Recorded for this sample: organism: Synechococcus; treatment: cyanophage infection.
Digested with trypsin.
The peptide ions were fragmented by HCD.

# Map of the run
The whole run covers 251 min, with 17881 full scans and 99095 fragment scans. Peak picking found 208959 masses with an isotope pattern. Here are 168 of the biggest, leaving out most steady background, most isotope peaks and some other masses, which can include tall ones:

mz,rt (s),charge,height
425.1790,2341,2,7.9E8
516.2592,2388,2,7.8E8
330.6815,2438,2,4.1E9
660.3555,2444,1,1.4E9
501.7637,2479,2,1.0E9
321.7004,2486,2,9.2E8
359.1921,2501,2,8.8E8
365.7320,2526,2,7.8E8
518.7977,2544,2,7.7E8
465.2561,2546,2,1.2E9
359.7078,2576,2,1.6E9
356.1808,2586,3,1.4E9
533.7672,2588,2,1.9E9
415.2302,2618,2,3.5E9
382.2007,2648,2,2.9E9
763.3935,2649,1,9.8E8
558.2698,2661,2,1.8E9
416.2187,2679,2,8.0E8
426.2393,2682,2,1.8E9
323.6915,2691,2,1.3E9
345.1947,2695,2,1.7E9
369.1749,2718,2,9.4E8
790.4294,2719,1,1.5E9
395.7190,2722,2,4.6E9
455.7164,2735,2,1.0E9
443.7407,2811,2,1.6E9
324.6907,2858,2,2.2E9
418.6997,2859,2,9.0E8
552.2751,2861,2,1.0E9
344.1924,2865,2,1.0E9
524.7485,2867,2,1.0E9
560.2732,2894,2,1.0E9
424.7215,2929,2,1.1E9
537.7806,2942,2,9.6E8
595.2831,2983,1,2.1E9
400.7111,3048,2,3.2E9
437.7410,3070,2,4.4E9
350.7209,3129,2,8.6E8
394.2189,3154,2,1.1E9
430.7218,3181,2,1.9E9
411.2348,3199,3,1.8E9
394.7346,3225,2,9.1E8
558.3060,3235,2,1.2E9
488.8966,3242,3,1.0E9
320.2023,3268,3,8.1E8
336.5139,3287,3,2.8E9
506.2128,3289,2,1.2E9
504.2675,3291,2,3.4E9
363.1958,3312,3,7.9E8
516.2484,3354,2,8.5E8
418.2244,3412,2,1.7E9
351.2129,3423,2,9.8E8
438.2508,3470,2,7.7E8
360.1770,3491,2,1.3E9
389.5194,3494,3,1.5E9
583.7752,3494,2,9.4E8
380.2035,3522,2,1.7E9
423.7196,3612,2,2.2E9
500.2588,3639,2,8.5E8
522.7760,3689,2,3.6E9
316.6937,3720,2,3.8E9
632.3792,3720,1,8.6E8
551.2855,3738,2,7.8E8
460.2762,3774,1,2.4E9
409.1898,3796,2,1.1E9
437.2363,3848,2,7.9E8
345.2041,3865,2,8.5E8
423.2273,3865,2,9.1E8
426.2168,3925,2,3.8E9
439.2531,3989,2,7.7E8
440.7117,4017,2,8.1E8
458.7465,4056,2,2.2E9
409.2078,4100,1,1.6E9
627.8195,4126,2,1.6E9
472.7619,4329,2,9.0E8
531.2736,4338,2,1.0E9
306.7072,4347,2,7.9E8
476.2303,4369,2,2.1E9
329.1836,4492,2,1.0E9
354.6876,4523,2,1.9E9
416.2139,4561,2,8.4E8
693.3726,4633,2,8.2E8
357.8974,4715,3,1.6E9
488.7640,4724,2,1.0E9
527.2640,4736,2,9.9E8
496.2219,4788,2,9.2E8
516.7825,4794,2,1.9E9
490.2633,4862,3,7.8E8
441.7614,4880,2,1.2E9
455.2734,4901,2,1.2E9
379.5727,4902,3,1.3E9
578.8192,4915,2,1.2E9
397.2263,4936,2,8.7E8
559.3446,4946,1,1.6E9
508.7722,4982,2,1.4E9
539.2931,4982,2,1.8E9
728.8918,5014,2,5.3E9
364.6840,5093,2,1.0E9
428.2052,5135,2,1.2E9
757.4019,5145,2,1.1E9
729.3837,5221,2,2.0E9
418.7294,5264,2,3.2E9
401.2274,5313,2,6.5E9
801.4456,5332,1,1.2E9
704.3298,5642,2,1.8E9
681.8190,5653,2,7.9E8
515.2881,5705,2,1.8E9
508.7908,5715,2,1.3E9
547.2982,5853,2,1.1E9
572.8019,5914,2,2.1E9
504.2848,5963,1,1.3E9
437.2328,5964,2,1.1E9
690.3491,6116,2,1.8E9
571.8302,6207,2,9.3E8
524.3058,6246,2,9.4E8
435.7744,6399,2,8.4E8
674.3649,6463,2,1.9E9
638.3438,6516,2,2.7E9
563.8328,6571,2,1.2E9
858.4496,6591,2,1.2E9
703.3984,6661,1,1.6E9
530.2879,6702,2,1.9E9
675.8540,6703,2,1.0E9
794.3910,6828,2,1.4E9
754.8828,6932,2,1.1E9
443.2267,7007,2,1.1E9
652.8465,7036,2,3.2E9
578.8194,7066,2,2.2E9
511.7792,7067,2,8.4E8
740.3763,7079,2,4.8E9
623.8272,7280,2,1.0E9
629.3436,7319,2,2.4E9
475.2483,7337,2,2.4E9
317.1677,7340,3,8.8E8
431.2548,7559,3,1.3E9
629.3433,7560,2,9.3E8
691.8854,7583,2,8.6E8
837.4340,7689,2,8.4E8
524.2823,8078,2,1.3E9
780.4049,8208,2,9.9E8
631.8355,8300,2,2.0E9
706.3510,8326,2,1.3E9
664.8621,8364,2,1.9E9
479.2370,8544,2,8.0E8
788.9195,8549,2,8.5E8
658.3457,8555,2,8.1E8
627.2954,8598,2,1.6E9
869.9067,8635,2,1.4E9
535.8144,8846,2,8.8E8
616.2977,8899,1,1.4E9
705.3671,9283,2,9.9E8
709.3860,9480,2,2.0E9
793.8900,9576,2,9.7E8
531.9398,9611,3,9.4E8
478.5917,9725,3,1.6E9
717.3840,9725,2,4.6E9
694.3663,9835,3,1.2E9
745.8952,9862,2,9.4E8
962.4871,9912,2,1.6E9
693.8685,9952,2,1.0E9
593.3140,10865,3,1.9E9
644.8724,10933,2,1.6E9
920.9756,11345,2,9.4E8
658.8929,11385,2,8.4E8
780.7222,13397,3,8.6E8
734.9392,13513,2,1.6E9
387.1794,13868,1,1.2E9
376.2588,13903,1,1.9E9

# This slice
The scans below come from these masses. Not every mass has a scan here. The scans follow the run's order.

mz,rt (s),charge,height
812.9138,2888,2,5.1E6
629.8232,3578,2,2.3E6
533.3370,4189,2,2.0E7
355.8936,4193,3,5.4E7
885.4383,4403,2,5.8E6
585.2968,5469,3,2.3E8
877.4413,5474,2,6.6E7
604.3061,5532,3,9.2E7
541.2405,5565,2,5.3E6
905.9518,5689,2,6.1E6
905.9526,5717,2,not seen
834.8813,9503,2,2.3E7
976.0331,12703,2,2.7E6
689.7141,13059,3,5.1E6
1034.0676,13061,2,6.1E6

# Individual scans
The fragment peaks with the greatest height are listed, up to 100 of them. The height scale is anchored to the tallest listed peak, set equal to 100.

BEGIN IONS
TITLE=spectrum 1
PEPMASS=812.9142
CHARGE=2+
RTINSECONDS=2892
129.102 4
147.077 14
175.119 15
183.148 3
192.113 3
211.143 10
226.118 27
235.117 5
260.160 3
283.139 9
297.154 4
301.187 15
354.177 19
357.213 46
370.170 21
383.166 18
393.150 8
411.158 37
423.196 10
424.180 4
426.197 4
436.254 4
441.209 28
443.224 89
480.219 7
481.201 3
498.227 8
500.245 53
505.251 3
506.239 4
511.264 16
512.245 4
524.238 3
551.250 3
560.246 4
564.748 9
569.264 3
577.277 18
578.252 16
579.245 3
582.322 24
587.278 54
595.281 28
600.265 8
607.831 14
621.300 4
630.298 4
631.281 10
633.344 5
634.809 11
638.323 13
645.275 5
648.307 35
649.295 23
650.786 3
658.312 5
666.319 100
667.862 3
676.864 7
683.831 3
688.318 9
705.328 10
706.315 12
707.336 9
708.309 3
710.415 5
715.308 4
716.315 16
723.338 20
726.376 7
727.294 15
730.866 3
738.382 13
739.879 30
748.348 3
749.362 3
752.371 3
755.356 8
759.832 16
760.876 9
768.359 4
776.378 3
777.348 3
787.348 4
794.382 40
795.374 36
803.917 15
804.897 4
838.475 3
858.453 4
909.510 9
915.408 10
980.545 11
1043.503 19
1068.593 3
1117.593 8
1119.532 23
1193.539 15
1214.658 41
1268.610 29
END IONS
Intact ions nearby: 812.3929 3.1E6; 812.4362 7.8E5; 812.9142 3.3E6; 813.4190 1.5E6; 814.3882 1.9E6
What each peak is:
147.077 y1
260.160 y2
357.213 y3
383.166 a4
393.150 b4-H2O
411.158 b4
436.254 int PQPL
505.251 int PHAAQ
582.322 y5
607.831 y11^2
633.344 int PHAAQK
634.809 b12^2
645.275 b6
667.862 y12-NH3^2
688.318 a7
710.415 y6
716.315 b7
730.866 b14-H2O^2
739.879 b14^2
787.348 b8
803.917 parent-H2O^2
838.475 y7
909.510 y8
915.408 b9
980.545 y9
1043.503 b10
1117.593 y10
1214.658 y11
1268.610 b12
Proposed peptide: GSEHPHAAQKPQPLQ
Confidence: 99%
Alternative assignments: none close

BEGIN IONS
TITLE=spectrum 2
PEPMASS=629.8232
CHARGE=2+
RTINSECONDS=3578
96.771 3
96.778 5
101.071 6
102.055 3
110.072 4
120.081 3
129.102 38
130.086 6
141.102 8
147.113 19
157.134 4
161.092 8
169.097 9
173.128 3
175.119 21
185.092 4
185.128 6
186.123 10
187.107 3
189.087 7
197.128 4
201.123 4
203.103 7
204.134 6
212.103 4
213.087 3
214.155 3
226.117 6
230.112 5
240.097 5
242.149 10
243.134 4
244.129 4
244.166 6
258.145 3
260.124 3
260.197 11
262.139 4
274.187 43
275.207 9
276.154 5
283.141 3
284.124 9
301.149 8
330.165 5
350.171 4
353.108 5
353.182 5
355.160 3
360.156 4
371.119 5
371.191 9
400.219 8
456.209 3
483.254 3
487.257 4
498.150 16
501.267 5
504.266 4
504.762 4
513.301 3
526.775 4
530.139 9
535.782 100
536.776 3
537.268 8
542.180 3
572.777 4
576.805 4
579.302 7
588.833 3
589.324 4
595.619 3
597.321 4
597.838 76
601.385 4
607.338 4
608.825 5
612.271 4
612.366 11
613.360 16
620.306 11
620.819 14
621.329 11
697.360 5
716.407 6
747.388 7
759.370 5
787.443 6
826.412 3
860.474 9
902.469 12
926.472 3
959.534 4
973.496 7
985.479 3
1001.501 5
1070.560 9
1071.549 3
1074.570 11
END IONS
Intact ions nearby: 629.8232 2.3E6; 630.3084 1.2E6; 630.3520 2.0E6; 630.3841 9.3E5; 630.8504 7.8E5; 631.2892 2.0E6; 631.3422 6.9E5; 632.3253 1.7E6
What each peak is:
161.092 a2
175.119 y1
189.087 b2
258.145 a3
284.124 int PAD
355.160 int PADA
487.257 y9^2
526.775 y10-H2O^2
535.782 y10^2
579.302 y11^2
620.819 parent-H2O^2
716.407 y6
787.443 y7
902.469 y8
1070.560 y10
Proposed peptide: TSPADADANLKR
Confidence: 99%
Alternative assignments: none close

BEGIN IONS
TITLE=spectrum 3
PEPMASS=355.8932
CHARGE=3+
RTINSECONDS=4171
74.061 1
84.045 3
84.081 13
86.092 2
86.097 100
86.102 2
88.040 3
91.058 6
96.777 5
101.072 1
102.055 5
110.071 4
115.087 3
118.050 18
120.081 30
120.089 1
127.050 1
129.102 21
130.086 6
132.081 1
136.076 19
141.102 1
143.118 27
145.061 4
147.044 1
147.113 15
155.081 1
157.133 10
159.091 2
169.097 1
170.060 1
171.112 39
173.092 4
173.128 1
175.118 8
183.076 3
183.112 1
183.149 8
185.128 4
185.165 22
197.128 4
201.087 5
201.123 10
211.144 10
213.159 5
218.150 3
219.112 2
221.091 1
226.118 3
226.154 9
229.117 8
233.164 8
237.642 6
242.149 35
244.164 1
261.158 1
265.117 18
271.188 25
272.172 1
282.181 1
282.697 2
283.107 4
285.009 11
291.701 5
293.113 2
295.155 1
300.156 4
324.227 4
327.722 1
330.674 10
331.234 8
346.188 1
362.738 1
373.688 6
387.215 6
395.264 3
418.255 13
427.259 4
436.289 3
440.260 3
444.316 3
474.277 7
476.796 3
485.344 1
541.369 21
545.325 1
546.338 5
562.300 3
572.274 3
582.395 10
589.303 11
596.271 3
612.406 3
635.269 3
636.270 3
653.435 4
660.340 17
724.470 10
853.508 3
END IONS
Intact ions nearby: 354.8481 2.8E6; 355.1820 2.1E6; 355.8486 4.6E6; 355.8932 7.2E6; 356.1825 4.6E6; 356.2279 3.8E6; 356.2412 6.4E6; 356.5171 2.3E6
What each peak is:
74.061 y1^2
84.045 immonium E-H2O
84.081 immonium K-NH3
86.097 immonium L/I
102.055 immonium E
129.102 y1-H2O
130.086 y1-NH3
147.113 y1
185.165 a2
213.159 b2
291.701 y5^2
300.156 int VEA
362.738 y7^2
418.255 y8-H2O^2
427.259 y8^2
436.289 int PKPI
476.796 y9^2
485.344 y4
582.395 y5
653.435 y6
724.470 y7
853.508 y8
Proposed peptide: LVEAAPKPIK
Confidence: 90%
Alternative assignments: none close

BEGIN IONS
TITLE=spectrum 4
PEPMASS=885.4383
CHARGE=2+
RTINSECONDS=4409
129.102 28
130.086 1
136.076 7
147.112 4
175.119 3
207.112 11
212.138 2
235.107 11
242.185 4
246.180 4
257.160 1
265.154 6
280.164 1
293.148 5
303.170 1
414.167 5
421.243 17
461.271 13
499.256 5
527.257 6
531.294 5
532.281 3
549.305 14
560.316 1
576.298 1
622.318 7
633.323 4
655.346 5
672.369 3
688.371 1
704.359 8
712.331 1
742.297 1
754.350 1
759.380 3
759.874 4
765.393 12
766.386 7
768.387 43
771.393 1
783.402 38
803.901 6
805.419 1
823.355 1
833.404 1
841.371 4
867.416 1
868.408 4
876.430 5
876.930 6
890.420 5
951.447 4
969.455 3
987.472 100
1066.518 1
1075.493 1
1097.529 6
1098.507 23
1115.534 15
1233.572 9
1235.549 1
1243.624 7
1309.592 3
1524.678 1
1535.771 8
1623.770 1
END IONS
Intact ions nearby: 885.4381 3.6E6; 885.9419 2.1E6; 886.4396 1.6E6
What each peak is: -
Proposed peptide: not identified

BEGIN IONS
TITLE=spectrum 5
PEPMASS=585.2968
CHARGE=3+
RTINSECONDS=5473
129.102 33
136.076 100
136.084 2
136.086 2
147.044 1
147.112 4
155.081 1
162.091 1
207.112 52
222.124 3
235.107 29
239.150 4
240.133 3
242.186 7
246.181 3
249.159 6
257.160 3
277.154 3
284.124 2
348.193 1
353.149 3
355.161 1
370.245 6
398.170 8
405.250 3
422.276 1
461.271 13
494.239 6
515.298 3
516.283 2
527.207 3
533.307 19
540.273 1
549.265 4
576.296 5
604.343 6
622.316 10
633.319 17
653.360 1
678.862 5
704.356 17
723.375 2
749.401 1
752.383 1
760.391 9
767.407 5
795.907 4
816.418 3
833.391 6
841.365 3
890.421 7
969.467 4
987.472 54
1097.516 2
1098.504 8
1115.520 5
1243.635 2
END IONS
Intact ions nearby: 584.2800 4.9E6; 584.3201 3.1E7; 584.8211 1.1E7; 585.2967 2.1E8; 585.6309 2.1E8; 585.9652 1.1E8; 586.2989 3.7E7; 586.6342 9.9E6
What each peak is:
129.102 y1-H2O
136.076 immonium Y
147.112 y1
155.081 int PG
207.112 a2
235.107 b2
242.186 int LK
246.181 y2
249.159 int YL-CO
257.160 int KQ
277.154 int YL
284.124 int PGE
348.193 int AYL
355.161 int PGEA
370.245 int LKQ
398.170 b3
405.250 int YLK
461.271 y4
494.239 y10^2
527.207 int PGEAGD
533.307 int YLKQ
549.265 y11-H2O^2
576.296 y5
622.316 y12^2
633.319 y6
678.862 y13^2
704.356 y7
749.401 b6-H2O
760.391 y14^2
767.407 b6
795.907 y15^2
833.391 y8
890.421 y9
969.467 y10-H2O
987.472 y10
1097.516 y11-H2O
1098.504 y11-NH3
1115.520 y11
1243.635 y12
Proposed peptide: YAYLKQPGEAGDSQVK
Confidence: 99%
Alternative assignments: none close

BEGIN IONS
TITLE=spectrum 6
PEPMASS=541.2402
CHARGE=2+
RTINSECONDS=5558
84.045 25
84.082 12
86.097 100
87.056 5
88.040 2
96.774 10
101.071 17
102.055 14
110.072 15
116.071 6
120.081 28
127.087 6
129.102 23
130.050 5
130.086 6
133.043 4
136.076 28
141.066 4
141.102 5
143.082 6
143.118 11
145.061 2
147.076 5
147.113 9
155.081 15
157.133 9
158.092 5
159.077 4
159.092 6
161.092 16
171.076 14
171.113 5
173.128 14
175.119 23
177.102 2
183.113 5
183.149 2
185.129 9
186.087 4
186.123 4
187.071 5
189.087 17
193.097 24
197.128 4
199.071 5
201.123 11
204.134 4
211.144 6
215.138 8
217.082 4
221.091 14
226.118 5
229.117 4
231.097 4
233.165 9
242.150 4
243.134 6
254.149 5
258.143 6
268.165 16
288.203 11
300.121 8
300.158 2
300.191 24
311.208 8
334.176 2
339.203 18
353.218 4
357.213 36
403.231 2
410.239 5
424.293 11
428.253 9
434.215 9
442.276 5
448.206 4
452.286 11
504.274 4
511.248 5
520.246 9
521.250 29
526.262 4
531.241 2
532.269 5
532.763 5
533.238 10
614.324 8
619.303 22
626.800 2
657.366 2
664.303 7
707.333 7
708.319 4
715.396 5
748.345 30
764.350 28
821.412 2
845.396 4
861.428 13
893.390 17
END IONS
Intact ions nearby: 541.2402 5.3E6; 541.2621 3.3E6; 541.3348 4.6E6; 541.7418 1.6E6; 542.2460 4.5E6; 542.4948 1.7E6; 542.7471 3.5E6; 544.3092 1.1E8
What each peak is:
84.045 immonium E-H2O
102.055 immonium E
158.092 y1-NH3
159.092 immonium W
161.092 a2
171.076 b2-H2O
175.119 y1
189.087 b2
300.121 b3-H2O
434.215 y4
521.250 y5
707.333 y6
764.350 y7
893.390 y8
Proposed peptide: TSEGWSGMAR
Confidence: 99%
Alternative assignments: none close

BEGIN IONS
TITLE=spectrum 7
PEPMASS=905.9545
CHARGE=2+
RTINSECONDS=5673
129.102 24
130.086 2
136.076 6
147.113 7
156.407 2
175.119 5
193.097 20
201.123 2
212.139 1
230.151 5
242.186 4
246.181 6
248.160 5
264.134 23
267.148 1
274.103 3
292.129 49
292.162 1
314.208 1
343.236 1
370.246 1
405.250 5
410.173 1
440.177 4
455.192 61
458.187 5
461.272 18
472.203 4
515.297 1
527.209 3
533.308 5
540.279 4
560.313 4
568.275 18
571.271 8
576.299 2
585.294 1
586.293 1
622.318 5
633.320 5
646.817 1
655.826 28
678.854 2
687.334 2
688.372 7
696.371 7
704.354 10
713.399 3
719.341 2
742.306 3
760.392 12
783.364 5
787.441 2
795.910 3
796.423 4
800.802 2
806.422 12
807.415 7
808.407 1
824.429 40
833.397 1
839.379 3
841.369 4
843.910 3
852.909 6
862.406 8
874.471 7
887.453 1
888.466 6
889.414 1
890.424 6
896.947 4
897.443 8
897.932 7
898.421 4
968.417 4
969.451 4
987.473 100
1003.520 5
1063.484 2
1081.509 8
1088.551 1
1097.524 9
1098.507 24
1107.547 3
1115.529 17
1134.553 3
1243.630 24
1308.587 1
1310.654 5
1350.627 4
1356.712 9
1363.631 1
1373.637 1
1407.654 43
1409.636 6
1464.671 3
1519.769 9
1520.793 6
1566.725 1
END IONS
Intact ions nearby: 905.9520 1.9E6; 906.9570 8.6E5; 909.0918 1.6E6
Relative to scan 5, the neutral mass is about 57.03 Da heavier. Shared peaks include that scan's y9, y10, y11, y12, y12^2, y13^2, y14^2 and y15^2. Shifted by that mass: scan 5's b2 to 292.129, b3 to 455.192, b6 to 824.429.
What each peak is:
129.102 y1-H2O
130.086 y1-NH3
136.076 immonium Y
147.113 y1
193.097 a1
242.186 int LK
246.181 y2
264.134 a2
292.129 b2
370.246 int LKQ
405.250 int YLK
455.192 b3
461.272 y4
527.209 int PGEAGD
533.308 int YLKQ
540.279 a4
568.275 b4
576.299 y5
622.318 y12^2
633.320 y6
678.854 y13^2
687.334 y7-NH3
696.371 b5
704.354 y7
719.341 b13^2
760.392 y14^2
783.364 b14^2
795.910 y15^2
806.422 b6-H2O
824.429 b6
833.397 y8
890.424 y9
896.947 parent-H2O^2
897.443 parent-NH3^2
987.473 y10
1097.524 y11-H2O
1098.507 y11-NH3
1107.547 b9
1115.529 y11
1243.630 y12
1350.627 b12
1356.712 y13
1519.769 y14
Proposed peptide: (+57.02)-YAYLKQPGEAGDSQVK
Confidence: 90%
Alternative assignments: none close

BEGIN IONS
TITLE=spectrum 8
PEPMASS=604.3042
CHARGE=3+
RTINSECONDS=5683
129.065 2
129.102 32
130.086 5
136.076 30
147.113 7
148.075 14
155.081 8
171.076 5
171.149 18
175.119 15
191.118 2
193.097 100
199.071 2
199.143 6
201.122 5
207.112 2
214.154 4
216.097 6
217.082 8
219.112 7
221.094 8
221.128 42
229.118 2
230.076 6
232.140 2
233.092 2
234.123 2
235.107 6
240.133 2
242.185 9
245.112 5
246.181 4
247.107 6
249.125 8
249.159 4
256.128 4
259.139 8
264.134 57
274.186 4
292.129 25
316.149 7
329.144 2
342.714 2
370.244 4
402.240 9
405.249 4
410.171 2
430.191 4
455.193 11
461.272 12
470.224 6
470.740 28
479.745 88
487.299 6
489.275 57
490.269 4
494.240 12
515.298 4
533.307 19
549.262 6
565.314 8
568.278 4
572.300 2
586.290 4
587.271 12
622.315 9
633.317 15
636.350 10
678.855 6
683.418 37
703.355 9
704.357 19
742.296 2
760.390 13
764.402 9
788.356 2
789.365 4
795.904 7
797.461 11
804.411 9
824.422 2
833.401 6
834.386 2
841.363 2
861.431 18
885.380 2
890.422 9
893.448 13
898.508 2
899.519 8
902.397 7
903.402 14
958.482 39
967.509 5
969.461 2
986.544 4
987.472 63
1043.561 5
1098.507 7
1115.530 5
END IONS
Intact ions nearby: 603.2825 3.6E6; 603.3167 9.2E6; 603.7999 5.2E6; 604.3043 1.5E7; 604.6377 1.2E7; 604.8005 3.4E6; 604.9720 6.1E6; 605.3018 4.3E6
Same neutral mass as scan 7, at another charge and at about the same time. Recurring here: that scan's y8, y9, y10, y11, y12^2, y13^2, y14^2 and y15^2.
What each peak is:
129.102 y1-H2O
130.086 y1-NH3
136.076 immonium Y
147.113 y1
193.097 a1
221.094 b1
246.181 y2
264.134 a2
292.129 b2
370.244 int LKQ
405.249 int YLK
430.191 int DSQV
455.193 b3
461.272 y4
494.240 y10^2
533.307 int YLKQ
549.262 y11-H2O^2
568.278 b4
622.315 y12^2
633.317 y6
678.855 y13^2
704.357 y7
760.390 y14^2
795.904 y15^2
824.422 b6
833.401 y8
890.422 y9
969.461 y10-H2O
987.472 y10
1098.507 y11-NH3
1115.530 y11
Proposed peptide: (+57.02)-YAYLKQPGEAGDSQVK
Confidence: 85%
Alternative assignments: none close

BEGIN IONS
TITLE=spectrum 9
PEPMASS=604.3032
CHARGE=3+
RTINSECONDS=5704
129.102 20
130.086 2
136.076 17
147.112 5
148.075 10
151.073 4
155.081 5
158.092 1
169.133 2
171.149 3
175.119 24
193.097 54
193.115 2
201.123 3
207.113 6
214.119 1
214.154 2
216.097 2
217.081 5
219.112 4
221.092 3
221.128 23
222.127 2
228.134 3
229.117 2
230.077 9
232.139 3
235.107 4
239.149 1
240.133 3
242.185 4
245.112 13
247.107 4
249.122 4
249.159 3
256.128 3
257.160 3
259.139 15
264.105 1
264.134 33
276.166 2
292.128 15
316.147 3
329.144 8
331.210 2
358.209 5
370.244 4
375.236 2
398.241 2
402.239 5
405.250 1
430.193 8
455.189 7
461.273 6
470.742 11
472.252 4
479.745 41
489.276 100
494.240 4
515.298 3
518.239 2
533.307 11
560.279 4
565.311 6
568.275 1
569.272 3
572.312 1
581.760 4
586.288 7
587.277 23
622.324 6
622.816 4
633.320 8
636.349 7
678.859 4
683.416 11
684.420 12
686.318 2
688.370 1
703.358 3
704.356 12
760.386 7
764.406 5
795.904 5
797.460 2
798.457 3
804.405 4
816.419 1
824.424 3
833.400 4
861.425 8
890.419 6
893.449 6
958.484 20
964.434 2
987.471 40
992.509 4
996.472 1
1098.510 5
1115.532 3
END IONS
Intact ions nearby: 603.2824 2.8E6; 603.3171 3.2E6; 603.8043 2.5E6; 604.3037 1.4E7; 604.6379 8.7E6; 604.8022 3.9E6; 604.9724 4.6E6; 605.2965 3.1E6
Same precursor as scan 8 and at about the same time. Shared peaks include that scan's y8, y9, y10, y10^2, y11, y13^2, y14^2 and y15^2.
What each peak is:
129.102 y1-H2O
130.086 y1-NH3
136.076 immonium Y
147.112 y1
193.097 a1
221.092 b1
264.134 a2
292.128 b2
370.244 int LKQ
405.250 int YLK
430.193 int DSQV
455.189 b3
461.273 y4
494.240 y10^2
533.307 int YLKQ
568.275 b4
633.320 y6
678.859 y13^2
704.356 y7
760.386 y14^2
795.904 y15^2
824.424 b6
833.400 y8
890.419 y9
987.471 y10
1098.510 y11-NH3
1115.532 y11
Proposed peptide: (+57.02)-YAYLKQPGEAGDSQVK
Confidence: 85%
Alternative assignments: none close

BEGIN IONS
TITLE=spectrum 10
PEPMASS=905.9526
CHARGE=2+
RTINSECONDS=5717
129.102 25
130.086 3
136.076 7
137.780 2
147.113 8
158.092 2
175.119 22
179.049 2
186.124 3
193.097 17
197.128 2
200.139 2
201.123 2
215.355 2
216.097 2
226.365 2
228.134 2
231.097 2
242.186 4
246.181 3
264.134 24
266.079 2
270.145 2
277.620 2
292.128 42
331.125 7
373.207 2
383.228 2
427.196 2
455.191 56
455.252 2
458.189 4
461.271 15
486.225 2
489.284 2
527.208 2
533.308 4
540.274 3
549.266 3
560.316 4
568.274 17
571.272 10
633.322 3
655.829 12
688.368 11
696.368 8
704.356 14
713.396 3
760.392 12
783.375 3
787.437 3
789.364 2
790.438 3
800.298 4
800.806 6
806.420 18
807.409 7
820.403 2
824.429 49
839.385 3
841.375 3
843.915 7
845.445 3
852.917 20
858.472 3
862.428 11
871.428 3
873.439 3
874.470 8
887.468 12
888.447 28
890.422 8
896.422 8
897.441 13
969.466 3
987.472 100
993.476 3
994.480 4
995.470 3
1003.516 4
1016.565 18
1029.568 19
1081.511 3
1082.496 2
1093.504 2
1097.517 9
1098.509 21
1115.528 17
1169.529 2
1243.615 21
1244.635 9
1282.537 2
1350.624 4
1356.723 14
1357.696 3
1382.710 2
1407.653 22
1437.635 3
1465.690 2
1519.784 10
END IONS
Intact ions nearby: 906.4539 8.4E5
Same neutral mass as scan 8, in a different charge state. Recurring here: scan 8's y2, y4, y6, y7, y9, y10, y11 and y14^2.
What each peak is:
129.102 y1-H2O
130.086 y1-NH3
136.076 immonium Y
147.113 y1
193.097 a1
200.139 int QV-CO
216.097 int SQ
228.134 int QV
242.186 int LK
246.181 y2
264.134 a2
292.128 b2
331.125 int DSQ
427.196 a3
455.191 b3
461.271 y4
527.208 int PGEAGD
533.308 int YLKQ
549.266 y11-H2O^2
568.274 b4
633.322 y6
696.368 b5
704.356 y7
760.392 y14^2
783.375 b14^2
806.420 b6-H2O
807.409 b6-NH3
824.429 b6
890.422 y9
897.441 parent-NH3^2
969.466 y10-H2O
987.472 y10
1097.517 y11-H2O
1098.509 y11-NH3
1115.528 y11
1243.615 y12
1350.624 b12
1356.723 y13
1519.784 y14
Proposed peptide: (+57.02)-YAYLKQPGEAGDSQVK
Confidence: 75%
Alternative assignments: none close

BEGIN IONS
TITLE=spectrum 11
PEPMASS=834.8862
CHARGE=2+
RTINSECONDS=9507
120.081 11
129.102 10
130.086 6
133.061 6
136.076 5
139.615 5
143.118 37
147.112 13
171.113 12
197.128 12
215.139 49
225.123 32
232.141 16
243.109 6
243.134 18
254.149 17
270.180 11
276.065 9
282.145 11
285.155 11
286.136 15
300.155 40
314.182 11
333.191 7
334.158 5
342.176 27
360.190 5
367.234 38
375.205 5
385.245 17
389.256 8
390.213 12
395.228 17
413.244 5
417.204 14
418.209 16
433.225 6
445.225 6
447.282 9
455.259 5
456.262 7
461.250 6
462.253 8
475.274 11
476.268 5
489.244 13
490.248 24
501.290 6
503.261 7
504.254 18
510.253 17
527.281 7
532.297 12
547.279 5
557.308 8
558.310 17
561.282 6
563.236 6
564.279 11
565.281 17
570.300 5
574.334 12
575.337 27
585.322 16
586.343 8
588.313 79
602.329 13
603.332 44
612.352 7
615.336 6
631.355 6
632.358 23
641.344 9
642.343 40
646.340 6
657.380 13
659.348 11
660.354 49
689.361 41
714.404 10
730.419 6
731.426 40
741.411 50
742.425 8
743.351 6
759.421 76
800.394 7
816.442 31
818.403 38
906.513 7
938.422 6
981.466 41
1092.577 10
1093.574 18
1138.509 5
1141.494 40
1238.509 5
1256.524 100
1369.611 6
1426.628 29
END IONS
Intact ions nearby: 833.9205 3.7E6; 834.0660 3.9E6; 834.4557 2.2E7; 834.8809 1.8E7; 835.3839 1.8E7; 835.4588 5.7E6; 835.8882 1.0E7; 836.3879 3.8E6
What each peak is:
129.102 y1-H2O
130.086 y1-NH3
136.076 immonium Y
147.112 y1
215.139 a2
225.123 b2-H2O
243.134 b2
282.145 b3-H2O
300.155 b3
333.191 y2
390.213 y3
395.228 b4-H2O
510.253 b5-H2O
570.300 y5-H2O
588.313 y5
689.361 y6
800.394 y7-H2O
818.403 y7
981.466 y8
1141.494 y9
1238.509 y10-H2O
1256.524 y10
1369.611 y11
1426.628 y12
Proposed peptide: ELGIDC(+57.02)YETPTGWK
Confidence: 99%
Alternative assignments: none close

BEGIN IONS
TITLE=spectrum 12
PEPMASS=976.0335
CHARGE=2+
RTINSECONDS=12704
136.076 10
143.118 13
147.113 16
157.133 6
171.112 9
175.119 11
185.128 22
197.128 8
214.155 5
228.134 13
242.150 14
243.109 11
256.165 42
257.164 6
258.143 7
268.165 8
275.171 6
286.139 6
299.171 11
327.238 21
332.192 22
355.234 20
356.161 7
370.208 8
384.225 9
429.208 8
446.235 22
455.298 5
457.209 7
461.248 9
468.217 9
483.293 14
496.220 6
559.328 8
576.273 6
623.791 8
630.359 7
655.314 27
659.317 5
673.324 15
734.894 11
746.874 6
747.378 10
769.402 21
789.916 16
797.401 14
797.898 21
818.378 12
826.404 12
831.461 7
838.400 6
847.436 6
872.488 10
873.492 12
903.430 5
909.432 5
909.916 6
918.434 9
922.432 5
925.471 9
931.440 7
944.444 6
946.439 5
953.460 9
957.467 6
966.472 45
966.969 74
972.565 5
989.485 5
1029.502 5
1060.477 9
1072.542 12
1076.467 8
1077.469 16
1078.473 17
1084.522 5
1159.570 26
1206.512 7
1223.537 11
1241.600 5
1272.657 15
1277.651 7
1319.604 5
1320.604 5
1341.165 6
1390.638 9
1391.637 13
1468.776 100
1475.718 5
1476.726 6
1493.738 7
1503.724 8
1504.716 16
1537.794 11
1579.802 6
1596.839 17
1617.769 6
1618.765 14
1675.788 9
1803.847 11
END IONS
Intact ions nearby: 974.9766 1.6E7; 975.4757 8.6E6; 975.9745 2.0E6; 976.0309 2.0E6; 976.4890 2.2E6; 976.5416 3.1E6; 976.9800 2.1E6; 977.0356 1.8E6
What each peak is:
157.133 a2
175.119 y1
185.128 b2
242.150 int AAV
256.165 b3
299.171 int AVQ
327.238 a4
355.234 b4
370.208 int AAVQ
455.298 a5
483.293 b5
734.894 y13^2
789.916 y14-H2O^2
826.404 y7
925.471 y8
1072.542 y9
1159.570 y10
1272.657 y11
1468.776 y13
1579.802 y14-NH3
1596.839 y14
Proposed peptide: LAAVQPVLSFVNTTTSFR
Confidence: 99%
Alternative assignments: none close

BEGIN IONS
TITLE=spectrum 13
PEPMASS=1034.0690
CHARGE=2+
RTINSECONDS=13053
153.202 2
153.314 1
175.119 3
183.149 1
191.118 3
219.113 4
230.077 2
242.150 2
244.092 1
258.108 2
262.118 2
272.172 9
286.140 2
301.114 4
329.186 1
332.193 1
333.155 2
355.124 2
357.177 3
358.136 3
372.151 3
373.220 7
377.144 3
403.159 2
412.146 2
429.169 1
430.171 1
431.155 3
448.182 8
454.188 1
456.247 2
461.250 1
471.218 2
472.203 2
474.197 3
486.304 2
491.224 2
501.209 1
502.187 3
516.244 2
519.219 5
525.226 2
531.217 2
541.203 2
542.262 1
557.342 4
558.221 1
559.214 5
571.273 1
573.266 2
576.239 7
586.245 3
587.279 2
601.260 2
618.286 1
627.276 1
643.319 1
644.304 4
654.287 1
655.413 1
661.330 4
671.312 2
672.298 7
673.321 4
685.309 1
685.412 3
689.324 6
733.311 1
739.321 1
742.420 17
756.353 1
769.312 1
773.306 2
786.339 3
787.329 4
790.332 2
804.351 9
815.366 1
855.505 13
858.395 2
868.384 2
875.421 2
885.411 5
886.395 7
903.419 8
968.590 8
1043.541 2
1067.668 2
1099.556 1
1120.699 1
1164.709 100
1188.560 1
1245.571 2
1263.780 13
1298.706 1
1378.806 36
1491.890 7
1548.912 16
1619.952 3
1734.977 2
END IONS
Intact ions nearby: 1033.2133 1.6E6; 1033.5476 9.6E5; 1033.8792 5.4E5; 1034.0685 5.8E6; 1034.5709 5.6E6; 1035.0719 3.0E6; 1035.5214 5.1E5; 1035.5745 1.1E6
What each peak is:
175.119 y1
191.118 a2
219.113 b2
230.077 int ND
242.150 int AGI
244.092 int DAG
262.118 int FN
272.172 y2
286.140 int GID
301.114 int NDA
333.155 b3
357.177 int DAGI
358.136 int NDAG
373.220 y3
377.144 int FND
430.171 b4-H2O
431.155 b4-NH3
448.182 b4
486.304 y4
491.224 a5
501.209 b5-H2O
519.219 b5
557.342 y5
559.214 b6-NH3
576.239 b6
661.330 a7
671.312 b7-H2O
672.298 b7-NH3
689.324 b7
742.420 y8
786.339 b8-H2O
787.329 b8-NH3
804.351 b8
855.505 y9
875.421 a9
885.411 b9-H2O
886.395 b9-NH3
903.419 b9
968.590 y10
1164.709 y12
1263.780 y13
1378.806 y14
1491.890 y15
1548.912 y16
1619.952 y17
1734.977 y18
Proposed peptide: AFNDAGIDVPVILGGAALTPR
Confidence: 99%
Alternative assignments: none close

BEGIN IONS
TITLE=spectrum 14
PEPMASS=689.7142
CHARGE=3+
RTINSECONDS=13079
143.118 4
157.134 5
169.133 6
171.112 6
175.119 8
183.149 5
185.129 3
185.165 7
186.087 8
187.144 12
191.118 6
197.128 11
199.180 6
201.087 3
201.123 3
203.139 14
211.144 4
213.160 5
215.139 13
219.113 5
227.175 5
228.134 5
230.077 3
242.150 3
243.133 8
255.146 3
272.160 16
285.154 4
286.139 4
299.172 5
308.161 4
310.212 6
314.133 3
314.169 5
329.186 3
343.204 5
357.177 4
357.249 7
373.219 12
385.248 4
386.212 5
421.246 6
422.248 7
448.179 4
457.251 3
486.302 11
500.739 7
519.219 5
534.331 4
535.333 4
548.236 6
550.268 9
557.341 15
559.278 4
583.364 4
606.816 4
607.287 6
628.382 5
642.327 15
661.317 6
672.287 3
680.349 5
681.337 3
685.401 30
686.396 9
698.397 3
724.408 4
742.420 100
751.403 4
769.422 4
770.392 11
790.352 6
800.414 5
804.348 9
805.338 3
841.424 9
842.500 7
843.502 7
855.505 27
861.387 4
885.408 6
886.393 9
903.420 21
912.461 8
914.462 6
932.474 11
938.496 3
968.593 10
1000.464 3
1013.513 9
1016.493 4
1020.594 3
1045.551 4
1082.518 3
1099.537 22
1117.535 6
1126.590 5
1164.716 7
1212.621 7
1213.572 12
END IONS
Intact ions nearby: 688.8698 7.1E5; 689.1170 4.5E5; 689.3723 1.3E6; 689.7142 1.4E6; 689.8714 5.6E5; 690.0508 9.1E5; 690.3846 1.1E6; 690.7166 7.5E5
The same neutral mass as scan 13, at another charge and at about the same time. Recurring here: scan 13's y1, y3, y4, y5, y8, y9, y10 and y12.
What each peak is:
143.118 int GI-CO
157.134 int AL-CO
169.133 int VP-CO
171.112 int GI
175.119 y1
185.129 int AL
185.165 int VI-CO
186.087 int GGA
187.144 int LT-CO
191.118 a2
197.128 int VP
199.180 int IL-CO
213.160 int VI
215.139 int LT
219.113 b2
227.175 int IL
228.134 int LGG
230.077 int ND
242.150 int AGI
255.146 y2-NH3
286.139 int GID
299.172 int LGGA
310.212 int PVI
343.204 y7^2
357.177 int DAGI
373.219 y3
448.179 b4
486.302 y4
519.219 b5
534.331 y11^2
557.341 y5
628.382 y6
672.287 b7-NH3
685.401 y7
724.408 y8-H2O
742.420 y8
804.348 b8
855.505 y9
885.408 b9-H2O
886.393 b9-NH3
903.420 b9
968.593 y10
1000.464 b10
1082.518 b11-NH3
1099.537 b11
1164.716 y12
1212.621 b12
Proposed peptide: AFNDAGIDVPVILGGAALTPR
Confidence: 99%
Alternative assignments: none close

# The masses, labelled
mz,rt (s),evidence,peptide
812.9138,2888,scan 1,GSEHPHAAQKPQPLQ
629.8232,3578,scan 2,TSPADADANLKR
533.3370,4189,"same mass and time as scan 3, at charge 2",LVEAAPKPIK
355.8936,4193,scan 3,LVEAAPKPIK
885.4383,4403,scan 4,unknown
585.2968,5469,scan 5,YAYLKQPGEAGDSQVK
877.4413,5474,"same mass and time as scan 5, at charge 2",YAYLKQPGEAGDSQVK
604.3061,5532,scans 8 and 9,(+57.02)-YAYLKQPGEAGDSQVK
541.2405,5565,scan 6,TSEGWSGMAR
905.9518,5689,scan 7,(+57.02)-YAYLKQPGEAGDSQVK
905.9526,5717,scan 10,(+57.02)-YAYLKQPGEAGDSQVK (uncertain)
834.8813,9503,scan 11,ELGIDC(+57.02)YETPTGWK
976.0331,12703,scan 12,LAAVQPVLSFVNTTTSFR
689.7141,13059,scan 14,AFNDAGIDVPVILGGAALTPR
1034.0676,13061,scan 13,AFNDAGIDVPVILGGAALTPR